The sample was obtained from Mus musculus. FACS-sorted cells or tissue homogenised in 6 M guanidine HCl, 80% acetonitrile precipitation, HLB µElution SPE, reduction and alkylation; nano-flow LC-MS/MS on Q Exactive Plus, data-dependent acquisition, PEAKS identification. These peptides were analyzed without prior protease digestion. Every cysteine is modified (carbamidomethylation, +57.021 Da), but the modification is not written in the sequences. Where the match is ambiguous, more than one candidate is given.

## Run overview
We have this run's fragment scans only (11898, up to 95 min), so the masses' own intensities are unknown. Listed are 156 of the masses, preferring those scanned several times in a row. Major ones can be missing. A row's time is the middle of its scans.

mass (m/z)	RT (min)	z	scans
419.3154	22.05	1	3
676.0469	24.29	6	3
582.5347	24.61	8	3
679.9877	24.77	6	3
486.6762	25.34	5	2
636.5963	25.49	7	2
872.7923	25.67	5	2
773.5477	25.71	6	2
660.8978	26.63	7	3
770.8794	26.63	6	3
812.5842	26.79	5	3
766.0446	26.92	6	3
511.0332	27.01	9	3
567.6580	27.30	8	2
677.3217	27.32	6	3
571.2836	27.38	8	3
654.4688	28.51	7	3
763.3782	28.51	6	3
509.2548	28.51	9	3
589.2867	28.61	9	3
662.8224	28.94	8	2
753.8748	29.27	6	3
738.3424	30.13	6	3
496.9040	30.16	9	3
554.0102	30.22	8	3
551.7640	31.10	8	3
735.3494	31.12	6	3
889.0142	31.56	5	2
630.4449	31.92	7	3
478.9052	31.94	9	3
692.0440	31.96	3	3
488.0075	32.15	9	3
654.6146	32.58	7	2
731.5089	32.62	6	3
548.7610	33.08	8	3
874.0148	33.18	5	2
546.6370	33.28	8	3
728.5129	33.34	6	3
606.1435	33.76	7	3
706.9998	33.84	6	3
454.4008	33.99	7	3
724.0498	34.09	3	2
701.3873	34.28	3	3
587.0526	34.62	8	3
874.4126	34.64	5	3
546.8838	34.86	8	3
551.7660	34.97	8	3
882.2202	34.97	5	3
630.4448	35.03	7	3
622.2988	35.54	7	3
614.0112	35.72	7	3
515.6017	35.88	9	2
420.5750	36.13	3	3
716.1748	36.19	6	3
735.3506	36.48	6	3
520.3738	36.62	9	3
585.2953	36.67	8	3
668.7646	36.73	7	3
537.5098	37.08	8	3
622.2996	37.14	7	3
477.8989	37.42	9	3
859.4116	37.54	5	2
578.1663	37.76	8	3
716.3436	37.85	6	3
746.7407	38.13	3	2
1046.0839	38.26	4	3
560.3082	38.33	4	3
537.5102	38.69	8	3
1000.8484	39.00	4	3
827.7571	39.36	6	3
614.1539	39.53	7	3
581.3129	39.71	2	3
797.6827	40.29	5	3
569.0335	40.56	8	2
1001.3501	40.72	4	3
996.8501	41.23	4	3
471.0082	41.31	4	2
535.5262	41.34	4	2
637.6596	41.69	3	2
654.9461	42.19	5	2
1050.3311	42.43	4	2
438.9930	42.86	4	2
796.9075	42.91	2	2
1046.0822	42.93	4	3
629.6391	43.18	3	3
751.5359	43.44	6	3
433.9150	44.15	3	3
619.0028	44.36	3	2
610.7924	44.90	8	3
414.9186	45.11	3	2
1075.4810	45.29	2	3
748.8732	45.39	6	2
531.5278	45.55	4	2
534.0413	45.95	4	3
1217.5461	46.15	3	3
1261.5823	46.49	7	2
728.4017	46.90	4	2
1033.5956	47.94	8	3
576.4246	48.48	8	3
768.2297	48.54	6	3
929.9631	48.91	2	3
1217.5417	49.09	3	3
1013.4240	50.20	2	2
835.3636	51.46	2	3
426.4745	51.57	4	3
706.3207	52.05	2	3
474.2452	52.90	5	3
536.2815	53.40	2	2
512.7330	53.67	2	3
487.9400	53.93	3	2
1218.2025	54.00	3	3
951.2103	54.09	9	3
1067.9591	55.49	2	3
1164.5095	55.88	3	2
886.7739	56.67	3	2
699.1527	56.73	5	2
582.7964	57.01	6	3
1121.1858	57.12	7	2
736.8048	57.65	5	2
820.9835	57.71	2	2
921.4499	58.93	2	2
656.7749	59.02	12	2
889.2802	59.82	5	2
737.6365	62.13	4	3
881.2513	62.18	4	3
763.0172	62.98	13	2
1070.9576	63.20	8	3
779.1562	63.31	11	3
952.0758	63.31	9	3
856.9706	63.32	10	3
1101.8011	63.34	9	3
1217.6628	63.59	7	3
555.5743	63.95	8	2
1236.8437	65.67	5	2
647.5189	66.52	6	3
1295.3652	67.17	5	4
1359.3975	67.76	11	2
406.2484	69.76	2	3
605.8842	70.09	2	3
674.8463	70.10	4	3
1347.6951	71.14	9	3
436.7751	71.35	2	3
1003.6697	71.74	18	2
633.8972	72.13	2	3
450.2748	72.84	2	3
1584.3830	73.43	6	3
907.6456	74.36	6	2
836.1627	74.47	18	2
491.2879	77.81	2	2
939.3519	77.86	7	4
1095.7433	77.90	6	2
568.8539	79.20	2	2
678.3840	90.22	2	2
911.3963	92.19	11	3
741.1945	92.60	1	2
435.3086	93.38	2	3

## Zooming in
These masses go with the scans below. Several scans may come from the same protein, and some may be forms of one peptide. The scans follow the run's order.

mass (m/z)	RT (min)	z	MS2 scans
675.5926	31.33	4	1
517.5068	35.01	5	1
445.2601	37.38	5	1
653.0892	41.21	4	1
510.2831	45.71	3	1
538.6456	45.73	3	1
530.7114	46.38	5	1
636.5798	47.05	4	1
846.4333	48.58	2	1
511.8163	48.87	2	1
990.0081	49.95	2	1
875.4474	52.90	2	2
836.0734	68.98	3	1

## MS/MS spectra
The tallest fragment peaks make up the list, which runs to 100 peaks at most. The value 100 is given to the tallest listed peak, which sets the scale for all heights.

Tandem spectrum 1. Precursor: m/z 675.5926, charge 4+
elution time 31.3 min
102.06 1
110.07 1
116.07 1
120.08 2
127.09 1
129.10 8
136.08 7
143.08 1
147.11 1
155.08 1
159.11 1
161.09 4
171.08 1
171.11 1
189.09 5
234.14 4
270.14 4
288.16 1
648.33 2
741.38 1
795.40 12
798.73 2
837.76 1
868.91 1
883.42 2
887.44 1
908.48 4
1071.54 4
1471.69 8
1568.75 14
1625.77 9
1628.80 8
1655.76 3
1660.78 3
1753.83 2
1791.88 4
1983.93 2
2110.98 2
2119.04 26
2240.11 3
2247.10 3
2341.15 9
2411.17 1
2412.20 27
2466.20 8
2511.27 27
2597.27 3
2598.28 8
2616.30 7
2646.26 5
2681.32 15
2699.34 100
Assignments:
- E immonium, 102.06
- F immonium, 120.08
- int. GP-CO, 127.09
- y1-H2O, 129.10
- Y immonium, 136.08
- y1, 147.11
- int. GP, 155.08
- a2, 161.09
- b2-H2O, 171.08
- int. VA, 171.11
- b2, 189.09
- y2, 234.14
- b3-H2O, 270.14
- b3, 288.16
- y5, 648.33
- b15-H2O(2+), 741.38
- y6, 795.40
- y22(3+), 837.76
- y15-NH3(2+), 868.91
- b17-H2O(2+), 887.44
- y7, 908.48
- y8, 1071.54
- y12, 1471.69
- y13, 1568.75
- y14, 1625.77
- b16, 1628.80
- y15, 1753.83
- b17, 1791.88
- y17, 1983.93
- y19, 2240.11
- y20, 2341.15
- y21, 2412.20
- b22, 2466.20
- y22, 2511.27
- y23, 2598.28
- precursor, 2699.34
Sequences that fit:
1. TSVATKKTEQGPPSSEYIFERESK, 0.99
Protein: Ornithine aminotransferase, mitochondrial (Oat, P29758)

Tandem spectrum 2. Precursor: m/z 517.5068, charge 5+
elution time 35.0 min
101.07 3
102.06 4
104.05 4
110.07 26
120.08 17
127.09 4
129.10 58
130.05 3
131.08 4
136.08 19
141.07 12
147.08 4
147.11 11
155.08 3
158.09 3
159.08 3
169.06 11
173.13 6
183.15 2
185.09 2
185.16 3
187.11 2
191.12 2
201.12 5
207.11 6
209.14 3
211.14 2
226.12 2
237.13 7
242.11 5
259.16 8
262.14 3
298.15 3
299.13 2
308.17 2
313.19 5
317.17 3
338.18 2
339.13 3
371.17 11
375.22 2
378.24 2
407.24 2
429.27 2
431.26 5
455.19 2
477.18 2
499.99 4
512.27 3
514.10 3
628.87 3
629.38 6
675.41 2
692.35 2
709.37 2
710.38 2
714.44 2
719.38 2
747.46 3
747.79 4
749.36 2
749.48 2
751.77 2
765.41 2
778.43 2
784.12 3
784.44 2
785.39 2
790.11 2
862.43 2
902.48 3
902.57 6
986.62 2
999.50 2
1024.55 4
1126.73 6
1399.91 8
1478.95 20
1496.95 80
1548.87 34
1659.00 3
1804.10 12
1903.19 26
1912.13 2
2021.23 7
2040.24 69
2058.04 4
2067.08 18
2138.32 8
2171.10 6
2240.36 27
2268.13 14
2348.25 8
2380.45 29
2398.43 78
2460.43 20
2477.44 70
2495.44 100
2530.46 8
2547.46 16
Assignments:
- H immonium, 110.07
- y1-H2O, 129.10
- int. GT-CO, 131.08
- int. GT-H2O, 141.07
- y1, 147.11
- a2, 158.09
- int. GT, 159.08
- b2-NH3, 169.06
- int. TV-CO, 173.13
- int. PS, 185.09
- int. TV, 201.12
- int. VH-CO, 209.14
- int. VH, 237.13
- y2, 262.14
- int. GIH, 308.17
- int. PSK, 313.19
- int. TVH, 338.18
- y3, 375.22
- y6-NH3(2+), 378.24
- int. HVGI, 407.24
- precursor-NH3(5+), 514.10
- y20(3+), 747.46
- y16(2+), 902.57
- y8, 986.62
- y12, 1399.91
- y13-H2O, 1478.95
- y13, 1496.95
- y16, 1804.10
- y17, 1903.19
- y18, 2040.24
- y20, 2240.36
- y22-H2O, 2380.45
- y22, 2398.43
- y23-NH3, 2495.44
Sequences that fit:
1. ANGTTVHVGIHPSKVVITRLKLDK, 0.90
Protein: Large ribosomal subunit protein uL24 (Rpl26, P61255)

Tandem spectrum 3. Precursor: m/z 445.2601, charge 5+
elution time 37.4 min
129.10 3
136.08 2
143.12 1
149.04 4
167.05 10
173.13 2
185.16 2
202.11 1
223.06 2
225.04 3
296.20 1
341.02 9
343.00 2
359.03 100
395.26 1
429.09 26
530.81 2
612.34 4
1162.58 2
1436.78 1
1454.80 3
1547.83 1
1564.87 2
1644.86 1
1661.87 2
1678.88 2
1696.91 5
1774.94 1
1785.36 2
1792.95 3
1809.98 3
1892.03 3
Assignments:
- y1-H2O, 129.10
- Y immonium, 136.08
- a2, 185.16
- b3-H2O, 296.20
- b4-H2O, 395.26
- y11-H2O, 1436.78
- y11, 1454.80
- y12-H2O, 1564.87
- y13-H2O, 1678.88
- y13, 1696.91
- y14-NH3, 1792.95
- y14, 1809.98
- y15-NH3, 1892.03
Sequences that fit:
1. VLTVINQTQKENLRKFYK, 0.60
Protein: Large ribosomal subunit protein uL29 (Rpl35, Q6ZWV7), if the peptide is right

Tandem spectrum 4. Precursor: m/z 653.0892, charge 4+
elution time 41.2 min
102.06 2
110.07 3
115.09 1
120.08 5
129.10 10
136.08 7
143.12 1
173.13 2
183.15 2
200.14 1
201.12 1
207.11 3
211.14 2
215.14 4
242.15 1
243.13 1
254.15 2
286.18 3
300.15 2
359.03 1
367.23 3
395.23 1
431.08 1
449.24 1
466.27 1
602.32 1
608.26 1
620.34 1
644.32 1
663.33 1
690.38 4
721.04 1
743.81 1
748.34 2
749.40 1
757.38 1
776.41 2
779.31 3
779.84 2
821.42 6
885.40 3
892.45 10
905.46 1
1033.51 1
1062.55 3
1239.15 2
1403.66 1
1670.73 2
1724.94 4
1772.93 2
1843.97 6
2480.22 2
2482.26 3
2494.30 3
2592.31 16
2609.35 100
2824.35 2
Assignments:
- E immonium, 102.06
- H immonium, 110.07
- F immonium, 120.08
- Y immonium, 136.08
- y11(2+), 620.34
- y7, 748.34
- y8, 885.40
- b14, 1724.94
- y15, 1772.93
- b15-H2O, 1843.97
- precursor, 2609.35
Sequences that fit:
1. KGNFNYIEFTRILKHGAKDKDD, 0.60
Protein: Myosin regulatory light chain 12B (Myl12b, Q3THE2), if the peptide is right

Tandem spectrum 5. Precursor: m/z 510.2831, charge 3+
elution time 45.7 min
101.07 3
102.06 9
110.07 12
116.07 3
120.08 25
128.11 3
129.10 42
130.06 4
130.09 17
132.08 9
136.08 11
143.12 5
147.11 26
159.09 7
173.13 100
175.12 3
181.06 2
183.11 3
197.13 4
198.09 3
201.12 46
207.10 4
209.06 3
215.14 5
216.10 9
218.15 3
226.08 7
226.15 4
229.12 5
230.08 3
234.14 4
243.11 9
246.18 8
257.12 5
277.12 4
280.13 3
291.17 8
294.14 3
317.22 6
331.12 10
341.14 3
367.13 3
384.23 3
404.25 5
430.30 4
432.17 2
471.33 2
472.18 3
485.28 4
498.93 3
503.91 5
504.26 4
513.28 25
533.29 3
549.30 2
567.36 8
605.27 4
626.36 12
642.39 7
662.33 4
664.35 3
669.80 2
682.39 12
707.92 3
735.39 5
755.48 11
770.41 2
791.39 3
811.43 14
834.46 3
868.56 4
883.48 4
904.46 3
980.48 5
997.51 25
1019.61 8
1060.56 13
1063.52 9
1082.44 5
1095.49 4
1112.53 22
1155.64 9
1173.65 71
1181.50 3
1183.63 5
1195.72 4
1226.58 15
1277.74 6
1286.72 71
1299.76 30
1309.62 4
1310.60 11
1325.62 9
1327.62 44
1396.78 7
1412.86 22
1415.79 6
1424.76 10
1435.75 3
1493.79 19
Assignments:
- Q immonium, 101.07
- E immonium, 102.06
- y1-H2O, 129.10
- y1-NH3, 130.09
- y1, 147.11
- b2-NH3, 226.08
- y2, 234.14
- b2, 243.11
- y3, 291.17
- y4, 404.25
- y5, 533.29
- y6, 662.33
- y8, 904.46
- y9, 1060.56
- y10-H2O, 1155.64
- y10, 1173.65
- y11, 1286.72
- y12-H2O, 1396.78
Sequences that fit:
1. NQILRIEEELGSK, 0.99
Protein: Alpha-enolase (Eno1, P17182)

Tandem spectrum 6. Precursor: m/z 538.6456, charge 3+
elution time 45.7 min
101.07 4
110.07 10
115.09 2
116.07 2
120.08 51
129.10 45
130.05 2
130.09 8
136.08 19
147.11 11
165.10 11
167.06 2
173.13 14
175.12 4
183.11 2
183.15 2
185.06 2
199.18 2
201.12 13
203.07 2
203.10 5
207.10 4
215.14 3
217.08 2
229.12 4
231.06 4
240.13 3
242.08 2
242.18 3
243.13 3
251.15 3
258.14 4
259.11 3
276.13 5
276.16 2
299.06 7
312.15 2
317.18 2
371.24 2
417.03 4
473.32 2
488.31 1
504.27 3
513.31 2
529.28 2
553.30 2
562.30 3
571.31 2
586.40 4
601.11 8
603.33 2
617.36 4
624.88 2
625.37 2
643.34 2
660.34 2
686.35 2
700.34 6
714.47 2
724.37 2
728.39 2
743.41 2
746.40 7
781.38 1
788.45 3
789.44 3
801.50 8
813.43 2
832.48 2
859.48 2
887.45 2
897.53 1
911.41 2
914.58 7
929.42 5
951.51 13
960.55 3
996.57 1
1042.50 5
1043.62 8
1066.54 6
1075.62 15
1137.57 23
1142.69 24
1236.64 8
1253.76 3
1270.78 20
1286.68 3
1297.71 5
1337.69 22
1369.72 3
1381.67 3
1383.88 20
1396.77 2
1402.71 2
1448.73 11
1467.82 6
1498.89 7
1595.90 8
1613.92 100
Assignments:
- y1-H2O, 129.10
- y1-NH3, 130.09
- y1, 147.11
- y2-NH3, 201.12
- a2, 203.07
- b2, 231.06
- y4, 473.32
- y9-H2O(2+), 513.31
- b5-H2O, 553.30
- b10-H2O(2+), 562.30
- b5, 571.31
- y5, 586.40
- b6, 700.34
- y6, 714.47
- y7, 801.50
- b7, 813.43
- y8, 914.58
- y9, 1043.62
- y10, 1142.69
- y11-NH3, 1253.76
- y11, 1270.78
- b11, 1297.71
- y12, 1383.88
- b12, 1396.77
- b13, 1467.82
- y13, 1498.89
- precursor, 1613.92
Sequences that fit:
1. DDLKVELSQLRVAK, 0.99
Protein: Large ribosomal subunit protein uL29 (Rpl35, Q6ZWV7)

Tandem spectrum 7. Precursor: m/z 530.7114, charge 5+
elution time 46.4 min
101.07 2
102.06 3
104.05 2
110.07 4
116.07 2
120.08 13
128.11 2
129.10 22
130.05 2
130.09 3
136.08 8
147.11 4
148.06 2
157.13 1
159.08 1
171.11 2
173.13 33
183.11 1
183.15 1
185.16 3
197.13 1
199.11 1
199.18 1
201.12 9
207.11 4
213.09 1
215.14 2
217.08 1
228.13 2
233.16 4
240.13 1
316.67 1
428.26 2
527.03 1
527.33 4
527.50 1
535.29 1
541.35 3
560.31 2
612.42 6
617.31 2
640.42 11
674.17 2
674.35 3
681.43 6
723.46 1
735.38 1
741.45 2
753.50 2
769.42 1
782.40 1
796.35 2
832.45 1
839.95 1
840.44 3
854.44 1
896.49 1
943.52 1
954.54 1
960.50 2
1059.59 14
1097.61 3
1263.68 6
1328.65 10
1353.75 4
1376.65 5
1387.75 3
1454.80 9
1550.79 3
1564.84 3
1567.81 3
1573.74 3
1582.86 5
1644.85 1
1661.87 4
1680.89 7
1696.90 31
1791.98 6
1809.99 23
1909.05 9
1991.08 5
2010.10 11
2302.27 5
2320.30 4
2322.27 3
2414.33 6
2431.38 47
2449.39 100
Assignments:
- E immonium, 102.06
- F immonium, 120.08
- y1-H2O, 129.10
- y1-NH3, 130.09
- Y immonium, 136.08
- y1, 147.11
- a2, 173.13
- b2-H2O, 183.11
- int. LT-H2O, 197.13
- b2, 201.12
- int. LT, 215.14
- int. IN, 228.13
- b4, 428.26
- b5, 527.33
- a6, 612.42
- b6, 640.42
- b7-H2O, 723.46
- y5, 741.45
- y13-H2O(2+), 839.95
- y13-NH3(2+), 840.44
- y14-H2O(2+), 896.49
- y8, 1097.61
- y10, 1353.75
- y11, 1454.80
- y12-H2O, 1564.84
- y12, 1582.86
- y13, 1696.90
- y14-H2O, 1791.98
- y14, 1809.99
- b17, 1909.05
- y16, 2010.10
- y20-H2O, 2431.38
- y20, 2449.39
Sequences that fit:
1. SIARVLTVINQTQKENLRKFYK, 0.99
Protein: Large ribosomal subunit protein uL29 (Rpl35, Q6ZWV7)

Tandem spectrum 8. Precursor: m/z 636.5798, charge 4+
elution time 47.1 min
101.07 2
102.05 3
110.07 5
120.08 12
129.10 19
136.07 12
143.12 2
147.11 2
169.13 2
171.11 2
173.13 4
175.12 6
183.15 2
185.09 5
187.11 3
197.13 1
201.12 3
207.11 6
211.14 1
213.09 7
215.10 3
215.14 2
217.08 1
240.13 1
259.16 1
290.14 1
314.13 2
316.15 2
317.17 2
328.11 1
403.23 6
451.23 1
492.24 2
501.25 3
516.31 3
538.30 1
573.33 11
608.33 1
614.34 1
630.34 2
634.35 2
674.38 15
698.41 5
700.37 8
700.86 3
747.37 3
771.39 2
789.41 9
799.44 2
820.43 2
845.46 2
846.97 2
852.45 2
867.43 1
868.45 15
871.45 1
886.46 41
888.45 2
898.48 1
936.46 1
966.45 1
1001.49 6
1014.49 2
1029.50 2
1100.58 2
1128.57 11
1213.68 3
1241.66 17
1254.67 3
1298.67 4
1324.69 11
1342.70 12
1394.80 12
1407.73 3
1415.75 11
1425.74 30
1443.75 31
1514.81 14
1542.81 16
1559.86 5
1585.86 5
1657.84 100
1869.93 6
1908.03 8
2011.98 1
Assignments:
- b2-NH3(2+), 120.08
- int. GI-CO, 143.12
- int. GI, 171.11
- int. LS-CO, 173.13
- y1, 175.12
- int. DP-CO, 185.09
- int. VD-CO, 187.11
- int. LT-H2O, 197.13
- int. LS, 201.12
- int. DP, 213.09
- int. VD, 215.10
- int. LT, 215.14
- int. DT, 217.08
- y2, 290.14
- int. PDT, 314.13
- int. TVD, 316.15
- int. DPD, 328.11
- y3, 403.23
- y9-H2O(2+), 492.24
- y9(2+), 501.25
- y4, 516.31
- y5, 573.33
- y6, 674.38
- y7-H2O, 771.39
- y7, 789.41
- b14-H2O(2+), 820.43
- b7-NH3, 852.45
- y8-H2O, 868.45
- y8, 886.46
- y9, 1001.49
- b18(2+), 1014.49
- b8, 1029.50
- a9, 1100.58
- b9, 1128.57
- b10, 1241.66
- b11-H2O, 1324.69
- b11, 1342.70
- a12, 1415.75
- b12-H2O, 1425.74
- b12, 1443.75
- a13, 1514.81
- b13, 1542.81
- b14, 1657.84
- b16, 1869.93
Sequences that fit:
1. RVLSCPRCVLTTVDPDTGIIDR, 0.99
Protein: Mitochondrial amidoxime reducing component 2 (Mtarc2, Q922Q1)

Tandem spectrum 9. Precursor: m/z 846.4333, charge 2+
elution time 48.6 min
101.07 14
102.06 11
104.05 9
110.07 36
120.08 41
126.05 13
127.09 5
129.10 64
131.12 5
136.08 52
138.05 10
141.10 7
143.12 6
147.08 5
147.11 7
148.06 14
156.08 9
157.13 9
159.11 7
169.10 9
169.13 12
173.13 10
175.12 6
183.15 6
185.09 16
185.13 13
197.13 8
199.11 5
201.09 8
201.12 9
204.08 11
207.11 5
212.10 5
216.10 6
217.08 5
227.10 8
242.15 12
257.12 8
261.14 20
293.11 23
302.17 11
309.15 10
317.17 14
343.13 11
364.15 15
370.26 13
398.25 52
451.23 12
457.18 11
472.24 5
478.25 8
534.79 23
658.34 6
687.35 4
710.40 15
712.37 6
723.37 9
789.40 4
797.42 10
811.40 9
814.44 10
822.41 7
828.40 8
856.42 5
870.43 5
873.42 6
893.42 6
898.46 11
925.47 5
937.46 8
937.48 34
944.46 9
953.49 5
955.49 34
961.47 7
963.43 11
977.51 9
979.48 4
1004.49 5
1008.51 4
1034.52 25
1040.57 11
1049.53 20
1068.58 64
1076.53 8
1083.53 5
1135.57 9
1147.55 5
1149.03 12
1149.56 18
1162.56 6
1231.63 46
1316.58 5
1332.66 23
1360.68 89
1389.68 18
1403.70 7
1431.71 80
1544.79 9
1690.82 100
Assignments:
- E immonium, 102.06
- Y immonium, 136.08
- y1, 148.06
- int. SGA, 216.10
- int. AAV, 242.15
- y2, 261.14
- int. YEA, 364.15
- a4, 370.26
- b4, 398.25
- b11(2+), 478.25
- b12(2+), 534.79
- b8, 710.40
- b9, 797.42
- b10, 898.46
- b11-H2O, 937.48
- b11, 955.49
- b12, 1068.58
- b13, 1231.63
- b14, 1360.68
- b15, 1431.71
- b16, 1544.79
Sequences that fit:
1. RAAVPSGASTGIYEALE, 0.99
Protein: Alpha-enolase (Eno1, P17182) (or a close relative)

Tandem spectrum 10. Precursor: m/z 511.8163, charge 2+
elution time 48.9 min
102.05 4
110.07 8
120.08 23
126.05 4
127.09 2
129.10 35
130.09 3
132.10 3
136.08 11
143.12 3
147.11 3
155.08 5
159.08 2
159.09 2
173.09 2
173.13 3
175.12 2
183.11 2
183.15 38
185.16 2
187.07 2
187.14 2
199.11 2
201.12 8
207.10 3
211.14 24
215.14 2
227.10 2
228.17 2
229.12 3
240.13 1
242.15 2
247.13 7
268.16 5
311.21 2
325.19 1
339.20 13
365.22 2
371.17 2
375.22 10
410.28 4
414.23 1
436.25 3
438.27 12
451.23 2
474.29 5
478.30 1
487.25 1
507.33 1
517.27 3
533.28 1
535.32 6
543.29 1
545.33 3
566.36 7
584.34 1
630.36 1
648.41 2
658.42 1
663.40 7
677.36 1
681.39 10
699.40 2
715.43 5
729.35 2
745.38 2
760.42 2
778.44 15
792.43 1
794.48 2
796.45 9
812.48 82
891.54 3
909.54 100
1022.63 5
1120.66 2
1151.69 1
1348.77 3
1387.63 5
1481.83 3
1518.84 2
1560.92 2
Assignments:
- int. PG-CO, 127.09
- y1, 132.10
- int. PG, 155.08
- a2, 183.15
- b2, 211.14
- int. VK, 228.17
- y2-H2O, 229.12
- int. GLA, 242.15
- y2, 247.13
- int. PGL, 268.16
- int. PGLA, 339.20
- b4, 365.22
- y3, 375.22
- int. AVKD, 414.23
- int. PPGLA, 436.25
- int. PGLAV, 438.27
- y4, 474.29
- b5, 478.30
- int. PPGLAV, 535.32
- y5, 545.33
- int. PGLAVK, 566.36
- b7, 648.41
- y7, 715.43
- y8-H2O, 794.48
- y8, 812.48
- y9, 909.54
Sequences that fit:
1. LPPGLAVKDL, 0.99
Protein: Large ribosomal subunit protein eL38 (Rpl38, Q9JJI8)

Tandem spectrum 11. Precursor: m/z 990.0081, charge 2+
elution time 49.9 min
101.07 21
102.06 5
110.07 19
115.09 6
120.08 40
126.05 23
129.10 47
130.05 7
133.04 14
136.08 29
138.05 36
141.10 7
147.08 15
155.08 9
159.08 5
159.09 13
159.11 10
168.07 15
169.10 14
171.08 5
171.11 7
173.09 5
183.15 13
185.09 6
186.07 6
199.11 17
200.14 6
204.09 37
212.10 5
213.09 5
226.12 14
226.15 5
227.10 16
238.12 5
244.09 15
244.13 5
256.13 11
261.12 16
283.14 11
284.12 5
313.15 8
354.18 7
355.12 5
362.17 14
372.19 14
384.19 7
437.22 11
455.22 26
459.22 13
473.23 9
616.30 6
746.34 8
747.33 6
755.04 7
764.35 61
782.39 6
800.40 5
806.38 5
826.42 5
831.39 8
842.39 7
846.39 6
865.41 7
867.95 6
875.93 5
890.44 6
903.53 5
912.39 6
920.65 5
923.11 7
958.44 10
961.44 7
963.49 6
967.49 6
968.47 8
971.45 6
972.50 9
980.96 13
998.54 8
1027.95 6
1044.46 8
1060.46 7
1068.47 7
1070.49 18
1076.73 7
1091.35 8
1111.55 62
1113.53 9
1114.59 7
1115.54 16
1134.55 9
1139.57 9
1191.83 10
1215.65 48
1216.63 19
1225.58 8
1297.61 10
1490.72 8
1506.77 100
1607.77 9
Assignments:
- Q immonium, 101.07
- a2, 115.09
- F immonium, 120.08
- y1-NH3, 130.05
- y1, 147.08
- b3-H2O, 226.12
- int. TPG-H2O, 238.12
- y2-NH3, 244.09
- b3, 244.13
- int. TPG, 256.13
- y2, 261.12
- b4-H2O, 283.14
- b5-H2O, 354.18
- y3, 362.17
- b5, 372.19
- b6-H2O, 455.22
- b6, 473.23
- y7-H2O, 746.34
- y7-NH3, 747.33
- y7, 764.35
- b12, 1114.59
- b13, 1215.65
- y14, 1506.77
Sequences that fit:
1. AATGATPIAGRFTPGTFTNQ, 0.90
Protein: Small ribosomal subunit protein uS2 (Rpsa, P14206)

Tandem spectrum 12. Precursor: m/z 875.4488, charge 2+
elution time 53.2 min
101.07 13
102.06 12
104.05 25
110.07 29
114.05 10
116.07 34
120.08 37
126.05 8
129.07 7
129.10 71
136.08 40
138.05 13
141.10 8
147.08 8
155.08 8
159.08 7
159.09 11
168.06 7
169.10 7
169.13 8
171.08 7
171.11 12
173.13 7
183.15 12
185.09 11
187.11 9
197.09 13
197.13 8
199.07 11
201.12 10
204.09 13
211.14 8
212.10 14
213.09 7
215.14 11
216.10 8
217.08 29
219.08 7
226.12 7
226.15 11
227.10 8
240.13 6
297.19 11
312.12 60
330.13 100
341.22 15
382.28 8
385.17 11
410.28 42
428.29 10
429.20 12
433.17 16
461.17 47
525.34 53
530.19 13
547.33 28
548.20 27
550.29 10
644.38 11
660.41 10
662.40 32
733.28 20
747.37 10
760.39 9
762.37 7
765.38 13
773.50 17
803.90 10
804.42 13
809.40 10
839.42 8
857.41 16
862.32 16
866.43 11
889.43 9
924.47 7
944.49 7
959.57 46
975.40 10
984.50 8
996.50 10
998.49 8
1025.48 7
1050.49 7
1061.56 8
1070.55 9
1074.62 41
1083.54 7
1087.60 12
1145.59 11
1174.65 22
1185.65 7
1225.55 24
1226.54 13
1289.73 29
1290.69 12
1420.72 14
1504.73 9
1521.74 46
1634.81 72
Assignments:
- Q immonium, 101.07
- E immonium, 102.06
- M immonium, 104.05
- H immonium, 110.07
- b1, 114.05
- y1, 116.07
- a2, 187.11
- b2-H2O, 197.09
- int. TD-H2O, 199.07
- y2-H2O, 211.14
- int. SQ, 216.10
- int. TD, 217.08
- int. MS, 219.08
- int. PK, 226.15
- int. PKA, 297.19
- b3-H2O, 312.12
- b3, 330.13
- y4-H2O, 410.28
- y4, 428.29
- a4, 433.17
- b4, 461.17
- y5, 525.34
- b5-H2O, 530.19
- b5, 548.20
- y6, 662.40
- b7, 733.28
- b15-NH3(2+), 809.40
- b8, 862.32
- precursor-H2O(2+), 866.43
- b9, 975.40
- y10, 1074.62
- y11-NH3, 1185.65
- b11, 1225.55
- y12, 1289.73
- b14-NH3, 1504.73
- b14, 1521.74
- b15, 1634.81
Sequences that fit:
1. (+42.01)-ATDMSQGELIHPKALP, 0.99
Protein: Heterochromatin protein 1-binding protein 3 (Hp1bp3, Q3TEA8)

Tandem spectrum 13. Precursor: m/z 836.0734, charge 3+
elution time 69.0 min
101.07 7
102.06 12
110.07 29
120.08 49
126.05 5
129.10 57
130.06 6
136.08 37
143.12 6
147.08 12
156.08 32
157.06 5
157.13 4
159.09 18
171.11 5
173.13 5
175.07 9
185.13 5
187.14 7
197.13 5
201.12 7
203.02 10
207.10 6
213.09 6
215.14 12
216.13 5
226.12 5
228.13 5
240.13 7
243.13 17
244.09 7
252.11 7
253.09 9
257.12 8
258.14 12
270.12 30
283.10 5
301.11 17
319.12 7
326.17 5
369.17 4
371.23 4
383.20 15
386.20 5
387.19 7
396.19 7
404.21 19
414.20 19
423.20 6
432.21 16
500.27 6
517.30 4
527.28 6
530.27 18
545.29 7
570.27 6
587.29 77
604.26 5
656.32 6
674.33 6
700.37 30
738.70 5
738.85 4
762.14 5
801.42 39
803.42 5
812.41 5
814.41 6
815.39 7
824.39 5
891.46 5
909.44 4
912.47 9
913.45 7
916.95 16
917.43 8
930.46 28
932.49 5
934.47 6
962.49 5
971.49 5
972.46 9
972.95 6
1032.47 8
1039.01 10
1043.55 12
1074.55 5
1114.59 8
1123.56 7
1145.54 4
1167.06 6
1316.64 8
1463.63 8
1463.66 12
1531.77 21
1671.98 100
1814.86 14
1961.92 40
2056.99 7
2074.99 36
Assignments:
- E immonium, 102.06
- H immonium, 110.07
- F immonium, 120.08
- int. GL-CO, 143.12
- a2, 147.08
- y1, 156.08
- b2-H2O, 157.06
- int. AL-CO, 157.13
- W immonium, 159.09
- int. GL, 171.11
- b2, 175.07
- int. AL, 185.13
- int. TL-CO, 187.14
- int. TL-H2O, 197.13
- int. TL, 215.14
- int. SK, 216.13
- int. LN, 228.13
- int. SGL-H2O, 240.13
- int. LE, 243.13
- b3-H2O, 244.09
- y2-H2O, 252.11
- y2-NH3, 253.09
- y4-NH3(2+), 257.12
- int. SGL, 258.14
- y2, 270.12
- b4-H2O, 301.11
- b4, 319.12
- int. SGLL, 371.23
- y3, 383.20
- int. SDAL, 387.19
- a5, 404.21
- b5-H2O, 414.20
- b5, 432.21
- a6, 517.30
- b6-H2O, 527.28
- y4, 530.27
- b6, 545.29
- y5-NH3, 570.27
- y5, 587.29
- b7-H2O, 656.32
- b7, 674.33
- y6, 700.37
- y7, 801.42
- y15-NH3(2+), 815.39
- y8-NH3, 913.45
- y16(2+), 916.95
- y8, 930.46
- y17-H2O(2+), 972.46
- y17-NH3(2+), 972.95
- y9, 1043.55
- y10, 1114.59
- b22-H2O(2+), 1167.06
- y12, 1316.64
- b14, 1463.66
- y14, 1531.77
- y16-H2O, 1814.86
- y17, 1961.92
- y18-H2O, 2056.99
- y18, 2074.99
Sequences that fit:
1. SSSGLLEWDSKSDALETLGFLNH, 0.99
Protein: Heterogeneous nuclear ribonucleoprotein L (Hnrnpl, Q8R081)

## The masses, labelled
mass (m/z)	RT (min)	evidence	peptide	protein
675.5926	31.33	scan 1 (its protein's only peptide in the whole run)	TSVATKKTEQGPPSSEYIFERESK	Oat (rests on one peptide)
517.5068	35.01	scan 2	ANGTTVHVGIHPSKVVITRLKLDK	Rpl26
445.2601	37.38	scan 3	VLTVINQTQKENLRKFYK (uncertain)	Rpl35, if the peptide is right
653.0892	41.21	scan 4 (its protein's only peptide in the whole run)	KGNFNYIEFTRILKHGAKDKDD (uncertain)	Myl12b, if the peptide is right (rests on one peptide)
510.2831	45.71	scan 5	NQILRIEEELGSK	Eno1
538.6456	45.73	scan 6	DDLKVELSQLRVAK	Rpl35
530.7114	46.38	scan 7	SIARVLTVINQTQKENLRKFYK	Rpl35
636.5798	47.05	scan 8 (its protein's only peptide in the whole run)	RVLSCPRCVLTTVDPDTGIIDR	Mtarc2 (rests on one peptide)
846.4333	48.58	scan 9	RAAVPSGASTGIYEALE	Eno1 (or a close relative)
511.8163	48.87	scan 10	LPPGLAVKDL	Rpl38
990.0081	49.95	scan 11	AATGATPIAGRFTPGTFTNQ	Rpsa
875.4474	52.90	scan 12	(+42.01)-ATDMSQGELIHPKALP	Hp1bp3
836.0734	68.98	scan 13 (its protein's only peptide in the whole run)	SSSGLLEWDSKSDALETLGFLNH	Hnrnpl (rests on one peptide)

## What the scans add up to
- Scans 5 and 9: 2 peptides of Alpha-enolase (Eno1, P17182). These scans cover residues 32-48 and 408-420 of its 434 residues. 1 of the peptides could also come from a close relative.
- Scans 6 and 7: 2 peptides of Large ribosomal subunit protein uL29 (Rpl35, Q6ZWV7). These scans cover residues 22-35 and 53-74 of its 123 residues. Scan 3 may belong here too.